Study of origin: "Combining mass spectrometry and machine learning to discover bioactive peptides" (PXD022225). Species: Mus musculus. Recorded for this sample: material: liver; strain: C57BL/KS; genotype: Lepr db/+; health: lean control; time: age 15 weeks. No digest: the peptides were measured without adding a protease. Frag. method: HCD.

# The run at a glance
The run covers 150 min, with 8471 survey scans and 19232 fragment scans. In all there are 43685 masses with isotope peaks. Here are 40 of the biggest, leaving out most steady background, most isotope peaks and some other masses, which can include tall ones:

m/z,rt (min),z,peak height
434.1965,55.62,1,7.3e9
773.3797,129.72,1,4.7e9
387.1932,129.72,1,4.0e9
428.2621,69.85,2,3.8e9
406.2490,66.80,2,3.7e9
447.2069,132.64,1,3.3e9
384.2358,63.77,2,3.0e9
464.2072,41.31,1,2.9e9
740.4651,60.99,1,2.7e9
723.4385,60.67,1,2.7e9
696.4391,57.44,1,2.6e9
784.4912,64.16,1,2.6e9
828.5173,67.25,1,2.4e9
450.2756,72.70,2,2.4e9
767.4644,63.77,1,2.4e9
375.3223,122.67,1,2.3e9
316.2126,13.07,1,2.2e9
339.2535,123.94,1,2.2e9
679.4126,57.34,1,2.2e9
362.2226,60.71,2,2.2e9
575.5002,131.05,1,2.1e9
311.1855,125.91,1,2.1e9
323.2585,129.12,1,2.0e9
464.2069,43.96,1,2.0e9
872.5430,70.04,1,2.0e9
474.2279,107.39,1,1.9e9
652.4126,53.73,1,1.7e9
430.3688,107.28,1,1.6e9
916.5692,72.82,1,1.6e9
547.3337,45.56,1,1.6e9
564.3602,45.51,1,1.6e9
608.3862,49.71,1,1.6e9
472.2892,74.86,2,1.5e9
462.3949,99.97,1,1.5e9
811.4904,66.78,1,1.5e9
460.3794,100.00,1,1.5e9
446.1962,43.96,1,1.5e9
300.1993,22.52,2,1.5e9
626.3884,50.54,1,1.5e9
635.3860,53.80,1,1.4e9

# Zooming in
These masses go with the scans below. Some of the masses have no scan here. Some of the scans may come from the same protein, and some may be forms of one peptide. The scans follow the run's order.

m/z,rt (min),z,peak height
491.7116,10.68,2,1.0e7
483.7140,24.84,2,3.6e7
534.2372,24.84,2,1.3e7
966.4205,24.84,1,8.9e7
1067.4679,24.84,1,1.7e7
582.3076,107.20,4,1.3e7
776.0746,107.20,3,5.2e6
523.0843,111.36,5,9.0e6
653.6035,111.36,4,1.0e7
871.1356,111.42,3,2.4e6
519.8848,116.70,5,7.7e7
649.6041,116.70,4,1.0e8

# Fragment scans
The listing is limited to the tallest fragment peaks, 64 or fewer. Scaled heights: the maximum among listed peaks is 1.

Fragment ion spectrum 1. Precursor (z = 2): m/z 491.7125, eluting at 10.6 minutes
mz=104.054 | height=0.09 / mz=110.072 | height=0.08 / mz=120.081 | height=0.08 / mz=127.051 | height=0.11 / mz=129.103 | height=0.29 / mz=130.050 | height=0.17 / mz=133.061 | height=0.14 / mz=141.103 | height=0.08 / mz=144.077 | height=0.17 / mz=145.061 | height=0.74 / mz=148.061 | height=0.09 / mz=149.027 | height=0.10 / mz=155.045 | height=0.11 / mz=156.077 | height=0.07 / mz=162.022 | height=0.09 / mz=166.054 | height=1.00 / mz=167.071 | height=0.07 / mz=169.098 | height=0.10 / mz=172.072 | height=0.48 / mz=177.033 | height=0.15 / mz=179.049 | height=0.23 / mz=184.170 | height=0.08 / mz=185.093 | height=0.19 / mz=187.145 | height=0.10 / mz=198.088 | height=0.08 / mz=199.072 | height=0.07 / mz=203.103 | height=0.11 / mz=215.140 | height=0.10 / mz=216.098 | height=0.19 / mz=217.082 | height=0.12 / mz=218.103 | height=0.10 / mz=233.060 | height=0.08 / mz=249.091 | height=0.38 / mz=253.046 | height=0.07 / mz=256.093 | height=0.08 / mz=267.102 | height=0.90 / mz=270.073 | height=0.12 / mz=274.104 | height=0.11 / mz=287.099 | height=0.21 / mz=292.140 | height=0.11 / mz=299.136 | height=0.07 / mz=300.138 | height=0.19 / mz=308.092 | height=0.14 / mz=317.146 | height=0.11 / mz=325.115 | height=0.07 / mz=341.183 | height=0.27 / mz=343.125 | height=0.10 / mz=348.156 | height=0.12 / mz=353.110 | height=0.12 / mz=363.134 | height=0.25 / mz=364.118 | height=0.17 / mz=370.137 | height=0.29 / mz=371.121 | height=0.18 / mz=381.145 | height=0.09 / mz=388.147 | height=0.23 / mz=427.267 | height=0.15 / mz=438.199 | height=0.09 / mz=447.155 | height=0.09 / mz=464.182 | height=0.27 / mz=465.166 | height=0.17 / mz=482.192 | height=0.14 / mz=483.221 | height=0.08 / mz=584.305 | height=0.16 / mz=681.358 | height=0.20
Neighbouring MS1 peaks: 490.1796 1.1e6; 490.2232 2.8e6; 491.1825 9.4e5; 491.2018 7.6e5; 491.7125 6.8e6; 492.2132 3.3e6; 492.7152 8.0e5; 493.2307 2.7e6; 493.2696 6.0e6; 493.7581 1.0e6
First choice: NGDTITNTM[Oxidation] [99%]
Protein: Fatty acid-binding protein, liver (Fabp1, P12710)
Marked peaks: 104.054 -> M immonium, 144.077 -> a_2, 155.045 -> b_2-NH3, 166.054 -> y_1, 172.072 -> b_2, 187.145 -> internal TI-CO, 198.088 -> internal TN-H2O, 199.072 -> internal DT-H2O, 203.103 -> y_2-CH4SO, 215.140 -> internal TI, 216.098 -> internal TN, 217.082 -> internal DT, 249.091 -> y_2-H2O, 256.093 -> internal GDT-H2O, 267.102 -> y_2, 270.073 -> b_3-NH3, 274.104 -> internal GDT, 287.099 -> b_3, 317.146 -> y_3-CH4SO, 363.134 -> y_3-H2O, 364.118 -> y_3-NH3, 370.137 -> b_4-H2O, 371.121 -> b_4-NH3, 381.145 -> y_3, 388.147 -> b_4, 464.182 -> y_4-H2O, 465.166 -> y_4-NH3, 482.192 -> y_4, 483.221 -> b_5-H2O

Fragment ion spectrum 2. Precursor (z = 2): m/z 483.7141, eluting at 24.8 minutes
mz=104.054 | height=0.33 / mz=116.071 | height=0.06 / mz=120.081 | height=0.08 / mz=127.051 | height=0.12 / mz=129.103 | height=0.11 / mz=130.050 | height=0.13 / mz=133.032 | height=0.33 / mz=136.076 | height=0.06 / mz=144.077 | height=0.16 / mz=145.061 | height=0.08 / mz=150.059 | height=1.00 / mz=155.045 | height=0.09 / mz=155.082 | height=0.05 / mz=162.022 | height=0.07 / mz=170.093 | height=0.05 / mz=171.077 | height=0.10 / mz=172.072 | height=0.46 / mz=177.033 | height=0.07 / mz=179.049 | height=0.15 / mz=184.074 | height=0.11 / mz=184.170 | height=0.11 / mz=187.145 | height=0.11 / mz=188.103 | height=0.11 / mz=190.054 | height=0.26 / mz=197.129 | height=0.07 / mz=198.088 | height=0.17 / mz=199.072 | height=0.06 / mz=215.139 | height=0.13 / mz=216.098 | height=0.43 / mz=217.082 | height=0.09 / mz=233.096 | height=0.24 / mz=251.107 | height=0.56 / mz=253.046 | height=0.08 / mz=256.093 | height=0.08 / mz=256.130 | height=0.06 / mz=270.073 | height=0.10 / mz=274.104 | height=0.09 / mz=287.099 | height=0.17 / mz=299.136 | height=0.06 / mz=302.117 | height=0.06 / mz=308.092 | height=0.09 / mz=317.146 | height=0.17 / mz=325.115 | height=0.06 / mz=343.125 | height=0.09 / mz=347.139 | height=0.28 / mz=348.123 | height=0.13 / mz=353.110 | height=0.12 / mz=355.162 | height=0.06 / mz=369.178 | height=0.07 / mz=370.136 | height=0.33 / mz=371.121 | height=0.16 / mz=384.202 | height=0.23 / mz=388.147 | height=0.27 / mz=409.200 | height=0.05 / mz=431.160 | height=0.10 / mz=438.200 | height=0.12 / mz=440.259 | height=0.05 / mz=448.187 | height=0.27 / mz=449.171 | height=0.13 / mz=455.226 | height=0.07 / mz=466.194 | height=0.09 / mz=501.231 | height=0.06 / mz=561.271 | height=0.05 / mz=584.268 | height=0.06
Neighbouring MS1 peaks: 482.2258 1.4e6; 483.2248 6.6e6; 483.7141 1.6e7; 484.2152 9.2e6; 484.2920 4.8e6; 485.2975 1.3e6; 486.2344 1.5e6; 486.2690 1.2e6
Against scan 1, the neutral mass is about 16.00 Da lighter. Shared peaks include that scan's b_2, b_3 and b_4. Shifted by that mass: that scan's y_1 to 150.059, y_2 to 251.107, y_4 to 466.194.
First choice: NGDTITNTM [99%]
Protein: Fatty acid-binding protein, liver (Fabp1, P12710)
Marked peaks: 104.054 -> M immonium, 144.077 -> a_2, 150.059 -> y_1, 155.045 -> b_2-NH3, 172.072 -> b_2, 187.145 -> internal TI-CO, 188.103 -> internal TN-CO, 197.129 -> internal TI-H2O, 198.088 -> internal TN-H2O, 199.072 -> internal DT-H2O, 215.139 -> internal TI, 216.098 -> internal TN, 217.082 -> internal DT, 233.096 -> y_2-H2O, 251.107 -> y_2, 256.093 -> internal GDT-H2O, 270.073 -> b_3-NH3, 274.104 -> internal GDT, 287.099 -> b_3, 299.136 -> internal TNT-H2O, 317.146 -> internal TNT, 347.139 -> y_3-H2O, 348.123 -> y_3-NH3, 370.136 -> b_4-H2O, 371.121 -> b_4-NH3, 388.147 -> b_4, 448.187 -> y_4-H2O, 449.171 -> y_4-NH3, 466.194 -> y_4, 501.231 -> b_5, 561.271 -> y_5-H2O, 584.268 -> b_6-H2O

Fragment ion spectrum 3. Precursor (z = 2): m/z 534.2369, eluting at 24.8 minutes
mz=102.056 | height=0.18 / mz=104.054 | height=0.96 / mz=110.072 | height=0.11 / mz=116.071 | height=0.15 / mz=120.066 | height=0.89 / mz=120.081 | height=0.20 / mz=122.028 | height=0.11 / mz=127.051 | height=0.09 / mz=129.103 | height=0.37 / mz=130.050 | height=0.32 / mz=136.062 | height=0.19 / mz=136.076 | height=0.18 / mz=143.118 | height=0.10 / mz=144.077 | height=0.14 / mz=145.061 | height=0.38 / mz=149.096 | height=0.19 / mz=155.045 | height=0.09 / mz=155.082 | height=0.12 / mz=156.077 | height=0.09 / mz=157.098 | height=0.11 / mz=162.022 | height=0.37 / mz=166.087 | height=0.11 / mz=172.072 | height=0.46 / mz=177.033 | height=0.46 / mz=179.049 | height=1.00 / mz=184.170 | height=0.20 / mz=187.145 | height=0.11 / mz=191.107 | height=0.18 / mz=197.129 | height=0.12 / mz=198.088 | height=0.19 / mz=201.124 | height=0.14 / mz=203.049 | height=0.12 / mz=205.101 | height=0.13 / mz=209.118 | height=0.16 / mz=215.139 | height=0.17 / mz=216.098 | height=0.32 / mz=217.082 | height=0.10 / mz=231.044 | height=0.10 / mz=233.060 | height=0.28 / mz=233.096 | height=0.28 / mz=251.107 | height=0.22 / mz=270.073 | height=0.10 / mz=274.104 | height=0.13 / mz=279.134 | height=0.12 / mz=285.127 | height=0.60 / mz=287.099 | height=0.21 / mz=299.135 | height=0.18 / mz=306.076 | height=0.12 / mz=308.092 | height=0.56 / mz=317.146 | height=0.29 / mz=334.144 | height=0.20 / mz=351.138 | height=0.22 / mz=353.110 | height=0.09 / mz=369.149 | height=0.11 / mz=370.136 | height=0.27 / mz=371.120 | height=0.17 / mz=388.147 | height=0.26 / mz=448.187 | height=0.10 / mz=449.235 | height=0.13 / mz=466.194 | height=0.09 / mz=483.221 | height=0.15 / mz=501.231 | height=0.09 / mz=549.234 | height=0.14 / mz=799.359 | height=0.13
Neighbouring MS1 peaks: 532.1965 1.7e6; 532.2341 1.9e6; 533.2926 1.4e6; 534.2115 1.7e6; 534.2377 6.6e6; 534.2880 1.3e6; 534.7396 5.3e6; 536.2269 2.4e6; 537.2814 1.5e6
Relative to scan 2, this peptide measures about 101.05 Da heavier. Shared peaks include scan 2's b_2, b_3, b_4 and b_5. Shifted by that mass: scan 2's y_1 to 251.107 (y_2 here).
First choice: NGDTITNTMT [99%]
Protein: Fatty acid-binding protein, liver (Fabp1, P12710)
Marked peaks: 102.056 -> y_1-H2O, 104.054 -> M immonium, 120.066 -> y_1, 144.077 -> a_2, 155.045 -> b_2-NH3, 172.072 -> b_2, 233.096 -> y_2-H2O, 251.107 -> y_2, 270.073 -> b_3-NH3, 274.104 -> internal GDT, 287.099 -> b_3, 299.135 -> internal TNT-H2O, 317.146 -> internal TNT, 334.144 -> y_3-H2O, 370.136 -> b_4-H2O, 371.120 -> b_4-NH3, 388.147 -> b_4, 448.187 -> y_4-H2O, 466.194 -> y_4, 483.221 -> b_5-H2O, 501.231 -> b_5, 549.234 -> y_5-H2O, 799.359 -> b_8-H2O

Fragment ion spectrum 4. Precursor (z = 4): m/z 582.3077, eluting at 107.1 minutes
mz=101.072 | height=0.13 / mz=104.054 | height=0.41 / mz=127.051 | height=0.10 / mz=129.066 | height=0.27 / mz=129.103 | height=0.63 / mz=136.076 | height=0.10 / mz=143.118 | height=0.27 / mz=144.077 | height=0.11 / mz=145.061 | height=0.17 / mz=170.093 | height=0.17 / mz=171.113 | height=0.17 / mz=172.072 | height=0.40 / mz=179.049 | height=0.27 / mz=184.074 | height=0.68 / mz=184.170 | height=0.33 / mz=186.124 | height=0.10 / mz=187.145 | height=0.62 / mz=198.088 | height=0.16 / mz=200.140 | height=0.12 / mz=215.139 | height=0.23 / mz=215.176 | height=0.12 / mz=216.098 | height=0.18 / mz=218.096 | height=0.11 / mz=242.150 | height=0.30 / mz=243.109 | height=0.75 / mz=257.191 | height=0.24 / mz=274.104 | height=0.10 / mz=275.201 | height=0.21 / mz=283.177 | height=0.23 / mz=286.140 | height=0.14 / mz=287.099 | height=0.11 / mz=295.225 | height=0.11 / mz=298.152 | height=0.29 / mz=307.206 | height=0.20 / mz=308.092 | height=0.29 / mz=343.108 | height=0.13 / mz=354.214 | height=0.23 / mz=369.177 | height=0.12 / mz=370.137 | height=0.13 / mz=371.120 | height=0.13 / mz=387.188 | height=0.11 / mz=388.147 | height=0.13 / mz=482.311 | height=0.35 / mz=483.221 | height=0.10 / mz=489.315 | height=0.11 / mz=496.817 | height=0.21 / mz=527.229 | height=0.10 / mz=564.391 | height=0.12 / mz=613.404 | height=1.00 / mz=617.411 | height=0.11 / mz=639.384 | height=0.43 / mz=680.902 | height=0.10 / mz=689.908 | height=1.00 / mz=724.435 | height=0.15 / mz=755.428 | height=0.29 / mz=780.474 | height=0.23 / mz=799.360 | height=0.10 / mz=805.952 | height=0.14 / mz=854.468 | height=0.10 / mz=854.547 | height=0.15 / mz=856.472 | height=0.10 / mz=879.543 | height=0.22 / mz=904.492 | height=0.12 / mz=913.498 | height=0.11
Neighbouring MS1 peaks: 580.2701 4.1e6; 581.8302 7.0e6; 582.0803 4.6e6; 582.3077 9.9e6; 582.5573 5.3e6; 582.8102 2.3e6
Compared with scan 3, this peptide measures about 1258.74 Da heavier. Recurring here: that scan's b_2, b_3 and b_4.
First choice: NGDTITNTMTLGDIVYKRVSK [99%]
Protein: Fatty acid-binding protein, liver (Fabp1, P12710)
Marked peaks: 104.054 -> M immonium, 129.103 -> y_1-H2O, 136.076 -> Y immonium, 144.077 -> a_2, 172.072 -> b_2, 274.104 -> internal GDT, 286.140 -> internal LGD, 287.099 -> b_3, 370.137 -> b_4-H2O, 371.120 -> b_4-NH3, 387.188 -> internal GDTI, 388.147 -> b_4, 483.221 -> b_5-H2O, 489.315 -> y_4, 496.817 -> y_8^2, 617.411 -> y_5, 639.384 -> y_11^2, 680.902 -> y_12-H2O^2, 689.908 -> y_12^2, 755.428 -> y_13^2, 780.474 -> y_6, 799.360 -> b_8-H2O, 805.952 -> y_14^2, 854.468 -> y_15-NH3^2, 879.543 -> y_7, 904.492 -> y_16-H2O^2, 913.498 -> y_16^2

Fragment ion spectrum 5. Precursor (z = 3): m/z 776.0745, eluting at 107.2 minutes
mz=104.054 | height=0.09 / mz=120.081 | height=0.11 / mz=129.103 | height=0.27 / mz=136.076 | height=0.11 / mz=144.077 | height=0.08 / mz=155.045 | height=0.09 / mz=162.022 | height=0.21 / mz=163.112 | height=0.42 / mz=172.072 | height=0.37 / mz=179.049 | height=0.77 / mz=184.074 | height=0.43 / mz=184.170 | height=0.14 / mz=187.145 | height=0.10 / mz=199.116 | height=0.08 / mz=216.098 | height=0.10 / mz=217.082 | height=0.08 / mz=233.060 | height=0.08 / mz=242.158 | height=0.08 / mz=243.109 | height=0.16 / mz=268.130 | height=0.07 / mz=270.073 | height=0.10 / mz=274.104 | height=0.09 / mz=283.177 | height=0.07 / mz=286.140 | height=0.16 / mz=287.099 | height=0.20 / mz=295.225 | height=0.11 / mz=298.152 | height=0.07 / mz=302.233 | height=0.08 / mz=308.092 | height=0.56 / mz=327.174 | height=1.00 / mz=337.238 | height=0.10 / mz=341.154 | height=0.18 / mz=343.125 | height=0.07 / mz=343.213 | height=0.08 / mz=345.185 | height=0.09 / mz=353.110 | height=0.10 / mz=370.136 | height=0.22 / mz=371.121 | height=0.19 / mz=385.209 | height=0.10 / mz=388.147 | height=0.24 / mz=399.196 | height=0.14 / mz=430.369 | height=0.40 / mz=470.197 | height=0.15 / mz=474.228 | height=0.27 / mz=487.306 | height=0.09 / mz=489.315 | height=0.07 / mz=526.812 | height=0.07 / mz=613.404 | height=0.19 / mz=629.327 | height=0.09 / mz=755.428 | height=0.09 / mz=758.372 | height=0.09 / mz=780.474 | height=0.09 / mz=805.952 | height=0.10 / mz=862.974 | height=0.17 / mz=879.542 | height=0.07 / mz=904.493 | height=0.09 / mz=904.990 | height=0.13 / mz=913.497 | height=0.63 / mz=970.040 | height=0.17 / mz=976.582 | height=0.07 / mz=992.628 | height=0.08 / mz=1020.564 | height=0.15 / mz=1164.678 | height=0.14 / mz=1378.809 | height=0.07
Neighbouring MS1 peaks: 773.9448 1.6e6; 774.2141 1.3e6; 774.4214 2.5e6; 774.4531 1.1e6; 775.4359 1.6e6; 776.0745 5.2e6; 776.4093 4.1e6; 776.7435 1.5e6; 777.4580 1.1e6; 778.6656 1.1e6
The same neutral mass as scan 4, in a different charge state and at about the same time. Recurring here: scan 4's b_3, b_4, y_4, y_6, y_7, y_13^2, y_14^2 and y_16^2.
First choice: NGDTITNTMTLGDIVYKRVSK [99%]
Protein: Fatty acid-binding protein, liver (Fabp1, P12710)
Marked peaks: 104.054 -> M immonium, 129.103 -> y_1-H2O, 136.076 -> Y immonium, 144.077 -> a_2, 155.045 -> b_2-NH3, 172.072 -> b_2, 270.073 -> b_3-NH3, 274.104 -> internal GDT, 286.140 -> internal LGD, 287.099 -> b_3, 370.136 -> b_4-H2O, 371.121 -> b_4-NH3, 385.209 -> internal GDIV, 388.147 -> b_4, 489.315 -> y_4, 755.428 -> y_13^2, 780.474 -> y_6, 805.952 -> y_14^2, 862.974 -> y_15^2, 879.542 -> y_7, 904.493 -> y_16-H2O^2, 904.990 -> y_16-NH3^2, 913.497 -> y_16^2, 970.040 -> y_17^2, 992.628 -> y_8, 1020.564 -> y_18^2, 1164.678 -> y_10, 1378.809 -> y_12

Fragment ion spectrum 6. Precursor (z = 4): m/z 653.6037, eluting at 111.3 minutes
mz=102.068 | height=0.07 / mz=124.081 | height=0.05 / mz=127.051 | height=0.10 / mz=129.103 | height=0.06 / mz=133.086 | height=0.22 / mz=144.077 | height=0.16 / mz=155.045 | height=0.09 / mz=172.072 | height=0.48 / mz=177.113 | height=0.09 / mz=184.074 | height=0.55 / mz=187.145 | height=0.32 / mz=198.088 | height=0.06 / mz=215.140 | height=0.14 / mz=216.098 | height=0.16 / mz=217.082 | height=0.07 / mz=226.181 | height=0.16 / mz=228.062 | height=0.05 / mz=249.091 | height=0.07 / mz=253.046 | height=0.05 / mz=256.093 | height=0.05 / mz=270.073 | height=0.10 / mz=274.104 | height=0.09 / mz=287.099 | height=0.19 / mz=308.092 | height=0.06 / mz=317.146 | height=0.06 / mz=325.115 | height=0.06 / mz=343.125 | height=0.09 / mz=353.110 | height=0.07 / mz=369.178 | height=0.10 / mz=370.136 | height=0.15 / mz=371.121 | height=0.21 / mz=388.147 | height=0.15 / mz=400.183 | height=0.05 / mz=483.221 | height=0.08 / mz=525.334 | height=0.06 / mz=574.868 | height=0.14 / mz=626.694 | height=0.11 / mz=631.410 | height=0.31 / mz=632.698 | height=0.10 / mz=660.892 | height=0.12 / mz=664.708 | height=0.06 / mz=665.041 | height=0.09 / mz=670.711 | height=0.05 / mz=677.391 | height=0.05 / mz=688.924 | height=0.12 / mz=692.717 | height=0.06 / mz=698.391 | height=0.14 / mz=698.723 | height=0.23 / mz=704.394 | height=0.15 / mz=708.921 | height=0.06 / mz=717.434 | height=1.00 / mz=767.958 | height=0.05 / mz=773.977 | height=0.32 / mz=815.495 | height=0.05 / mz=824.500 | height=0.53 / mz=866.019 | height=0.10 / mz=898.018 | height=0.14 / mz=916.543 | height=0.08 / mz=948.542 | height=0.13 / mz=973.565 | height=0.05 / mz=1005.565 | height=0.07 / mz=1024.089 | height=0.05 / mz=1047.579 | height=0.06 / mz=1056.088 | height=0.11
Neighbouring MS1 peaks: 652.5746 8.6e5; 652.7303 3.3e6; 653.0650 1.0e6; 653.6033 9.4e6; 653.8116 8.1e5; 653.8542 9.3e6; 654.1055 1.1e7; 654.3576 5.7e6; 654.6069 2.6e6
Against scan 1, this peptide measures about 1628.98 Da heavier. Recurring here: that scan's b_2, b_3 and b_4.
First choice: NGDTITNTM[Oxidation]TLGDIVYKRVSKRI [99%]
Protein: Fatty acid-binding protein, liver (Fabp1, P12710)
Marked peaks: 144.077 -> a_2, 155.045 -> b_2-NH3, 172.072 -> b_2, 187.145 -> internal TI-CO, 198.088 -> internal TN-H2O, 215.140 -> internal TI, 216.098 -> internal TN, 217.082 -> internal DT, 249.091 -> internal TM[Oxidation], 256.093 -> internal GDT-H2O, 270.073 -> b_3-NH3, 274.104 -> internal GDT, 287.099 -> b_3, 317.146 -> internal TNT, 370.136 -> b_4-H2O, 371.121 -> b_4-NH3, 388.147 -> b_4, 483.221 -> b_5-H2O, 525.334 -> y_8^2, 574.868 -> y_9^2, 631.410 -> y_10^2, 632.698 -> y_16^3, 670.711 -> y_17^3, 688.924 -> y_11^2, 704.394 -> y_18^3, 708.921 -> y_12-NH3^2, 717.434 -> y_12^2, 773.977 -> y_13^2, 815.495 -> y_14-H2O^2, 824.500 -> y_14^2, 866.019 -> y_15-CH4SO^2, 898.018 -> y_15^2, 916.543 -> y_16-CH4SO^2, 948.542 -> y_16^2, 973.565 -> y_17-CH4SO^2, 1005.565 -> y_17^2, 1024.089 -> y_18-CH4SO^2, 1047.579 -> y_18-NH3^2, 1056.088 -> y_18^2

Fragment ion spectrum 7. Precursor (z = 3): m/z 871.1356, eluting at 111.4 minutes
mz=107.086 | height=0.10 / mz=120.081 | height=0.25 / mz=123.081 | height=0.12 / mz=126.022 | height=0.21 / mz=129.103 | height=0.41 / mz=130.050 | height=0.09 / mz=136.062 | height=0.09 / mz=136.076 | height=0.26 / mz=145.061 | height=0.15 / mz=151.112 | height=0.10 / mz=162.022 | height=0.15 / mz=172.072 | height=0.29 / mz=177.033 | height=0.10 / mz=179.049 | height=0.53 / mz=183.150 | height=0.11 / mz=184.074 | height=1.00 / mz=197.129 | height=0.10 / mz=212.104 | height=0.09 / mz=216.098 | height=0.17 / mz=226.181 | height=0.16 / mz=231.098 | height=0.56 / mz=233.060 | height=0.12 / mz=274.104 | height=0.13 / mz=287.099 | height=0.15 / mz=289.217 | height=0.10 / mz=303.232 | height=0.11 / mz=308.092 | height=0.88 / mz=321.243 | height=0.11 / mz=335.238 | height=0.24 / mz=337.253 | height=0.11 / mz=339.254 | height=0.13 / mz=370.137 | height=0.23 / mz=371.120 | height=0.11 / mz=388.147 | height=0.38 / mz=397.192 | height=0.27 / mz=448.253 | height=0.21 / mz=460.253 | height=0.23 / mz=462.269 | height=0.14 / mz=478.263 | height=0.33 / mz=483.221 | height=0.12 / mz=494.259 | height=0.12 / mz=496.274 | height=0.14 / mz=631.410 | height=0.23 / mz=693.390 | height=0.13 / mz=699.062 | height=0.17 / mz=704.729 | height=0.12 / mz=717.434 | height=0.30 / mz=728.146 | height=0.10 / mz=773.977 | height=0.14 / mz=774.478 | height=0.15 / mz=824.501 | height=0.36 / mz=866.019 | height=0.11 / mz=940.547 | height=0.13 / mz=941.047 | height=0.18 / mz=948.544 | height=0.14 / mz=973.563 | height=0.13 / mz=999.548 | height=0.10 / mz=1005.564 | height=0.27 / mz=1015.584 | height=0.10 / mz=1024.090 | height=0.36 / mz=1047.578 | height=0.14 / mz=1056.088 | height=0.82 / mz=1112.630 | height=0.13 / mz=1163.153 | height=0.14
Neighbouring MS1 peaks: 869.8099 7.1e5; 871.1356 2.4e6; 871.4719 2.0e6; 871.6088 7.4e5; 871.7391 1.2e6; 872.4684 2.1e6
Same neutral mass as scan 6, at another charge and at about the same time. Shared peaks include scan 6's b_4, y_10^2, y_12^2, y_13^2, y_14^2, y_16^2, y_17^2 and y_18^2.
First choice: NGDTITNTM[Oxidation]TLGDIVYKRVSKRI [90%]
Protein: Fatty acid-binding protein, liver (Fabp1, P12710)
Marked peaks: 136.076 -> Y immonium, 172.072 -> b_2, 274.104 -> internal GDT, 287.099 -> b_3, 370.137 -> b_4-H2O, 371.120 -> b_4-NH3, 388.147 -> b_4, 483.221 -> b_5-H2O, 631.410 -> y_10^2, 717.434 -> y_12^2, 773.977 -> y_13^2, 774.478 -> y_13^2 isotope, 824.501 -> y_14^2, 948.544 -> y_16^2, 973.563 -> y_17-CH4SO^2, 1005.564 -> y_17^2, 1024.090 -> y_18-CH4SO^2, 1047.578 -> y_18-NH3^2, 1056.088 -> y_18^2, 1112.630 -> y_19^2, 1163.153 -> y_20^2

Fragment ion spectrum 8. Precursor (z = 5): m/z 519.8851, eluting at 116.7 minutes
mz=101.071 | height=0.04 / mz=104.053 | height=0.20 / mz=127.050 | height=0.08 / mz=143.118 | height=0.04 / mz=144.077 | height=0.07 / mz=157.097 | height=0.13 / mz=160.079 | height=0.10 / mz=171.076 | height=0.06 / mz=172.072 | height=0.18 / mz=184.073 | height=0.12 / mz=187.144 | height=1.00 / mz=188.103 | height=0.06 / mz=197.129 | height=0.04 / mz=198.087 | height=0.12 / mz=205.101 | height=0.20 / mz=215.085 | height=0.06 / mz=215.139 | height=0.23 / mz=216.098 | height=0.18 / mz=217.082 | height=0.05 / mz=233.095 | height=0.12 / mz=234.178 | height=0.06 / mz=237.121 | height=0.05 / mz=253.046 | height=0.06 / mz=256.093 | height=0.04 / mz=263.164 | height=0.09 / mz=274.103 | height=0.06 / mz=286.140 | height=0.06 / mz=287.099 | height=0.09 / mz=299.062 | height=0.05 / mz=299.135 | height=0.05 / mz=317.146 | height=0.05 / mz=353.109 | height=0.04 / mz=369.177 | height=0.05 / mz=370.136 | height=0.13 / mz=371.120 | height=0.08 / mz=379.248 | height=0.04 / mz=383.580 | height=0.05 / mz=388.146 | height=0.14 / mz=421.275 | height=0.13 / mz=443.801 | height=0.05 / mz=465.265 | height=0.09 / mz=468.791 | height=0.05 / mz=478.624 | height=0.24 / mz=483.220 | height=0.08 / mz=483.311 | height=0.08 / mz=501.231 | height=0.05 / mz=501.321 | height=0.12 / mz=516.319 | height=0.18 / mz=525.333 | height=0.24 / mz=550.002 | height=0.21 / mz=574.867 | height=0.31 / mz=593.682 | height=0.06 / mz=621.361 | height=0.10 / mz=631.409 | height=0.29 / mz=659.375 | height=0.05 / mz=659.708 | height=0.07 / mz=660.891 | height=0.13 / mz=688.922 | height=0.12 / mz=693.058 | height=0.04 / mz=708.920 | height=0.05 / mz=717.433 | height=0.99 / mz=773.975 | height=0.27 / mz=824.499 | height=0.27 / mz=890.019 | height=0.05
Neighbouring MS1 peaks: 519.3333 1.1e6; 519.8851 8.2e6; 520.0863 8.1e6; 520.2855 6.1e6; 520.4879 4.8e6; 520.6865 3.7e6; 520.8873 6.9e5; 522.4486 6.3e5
Compared with scan 7, this peptide measures about 16.00 Da lighter. The peaks in common include scan 7's b_2, b_3, b_4, y_10^2, y_12^2, y_13^2 and y_14^2.
First choice: NGDTITNTMTLGDIVYKRVSKRI [99%]
Protein: Fatty acid-binding protein, liver (Fabp1, P12710)
Marked peaks: 104.053 -> M immonium, 144.077 -> a_2, 172.072 -> b_2, 187.144 -> internal TI-CO, 188.103 -> internal TN-CO, 197.129 -> internal TI-H2O, 198.087 -> internal TN-H2O, 205.101 -> internal TM-CO, 215.085 -> internal TM-H2O, 215.139 -> internal TI, 216.098 -> internal TN, 217.082 -> internal DT, 233.095 -> internal TM, 256.093 -> internal GDT-H2O, 274.103 -> internal GDT, 286.140 -> internal LGD, 287.099 -> b_3, 299.135 -> internal TNT-H2O, 317.146 -> internal TNT, 370.136 -> b_4-H2O, 371.120 -> b_4-NH3, 383.580 -> y_9^3, 388.146 -> b_4, 421.275 -> y_10^3, 443.801 -> y_7^2, 478.624 -> y_12^3, 483.220 -> b_5-H2O, 501.231 -> b_5, 516.319 -> y_13^3, 525.333 -> y_8^2, 550.002 -> y_14^3, 574.867 -> y_9^2, 593.682 -> y_15^3, 631.409 -> y_10^2, 688.922 -> y_11^2, 708.920 -> y_12-NH3^2, 717.433 -> y_12^2, 773.975 -> y_13^2, 824.499 -> y_14^2, 890.019 -> y_15^2

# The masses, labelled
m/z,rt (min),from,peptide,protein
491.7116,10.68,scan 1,NGDTITNTM[Oxidation],Fabp1
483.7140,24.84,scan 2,NGDTITNTM,Fabp1
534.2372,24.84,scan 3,NGDTITNTMT,Fabp1
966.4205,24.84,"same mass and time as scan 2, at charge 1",NGDTITNTM,Fabp1
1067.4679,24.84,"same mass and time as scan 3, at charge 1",NGDTITNTMT,Fabp1
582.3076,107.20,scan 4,NGDTITNTMTLGDIVYKRVSK,Fabp1
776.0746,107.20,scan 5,NGDTITNTMTLGDIVYKRVSK,Fabp1
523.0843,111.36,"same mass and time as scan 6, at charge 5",NGDTITNTM[Oxidation]TLGDIVYKRVSKRI,Fabp1
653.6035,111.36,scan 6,NGDTITNTM[Oxidation]TLGDIVYKRVSKRI,Fabp1
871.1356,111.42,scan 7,NGDTITNTM[Oxidation]TLGDIVYKRVSKRI,Fabp1
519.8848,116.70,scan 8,NGDTITNTMTLGDIVYKRVSKRI,Fabp1
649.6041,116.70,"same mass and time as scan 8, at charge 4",NGDTITNTMTLGDIVYKRVSKRI,Fabp1

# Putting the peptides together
- Scans 1, 2, 3, 4, 5, 6, 7 and 8: 4 peptides of Fatty acid-binding protein, liver (Fabp1, P12710). These scans cover residues 105-127 of its 127 residues.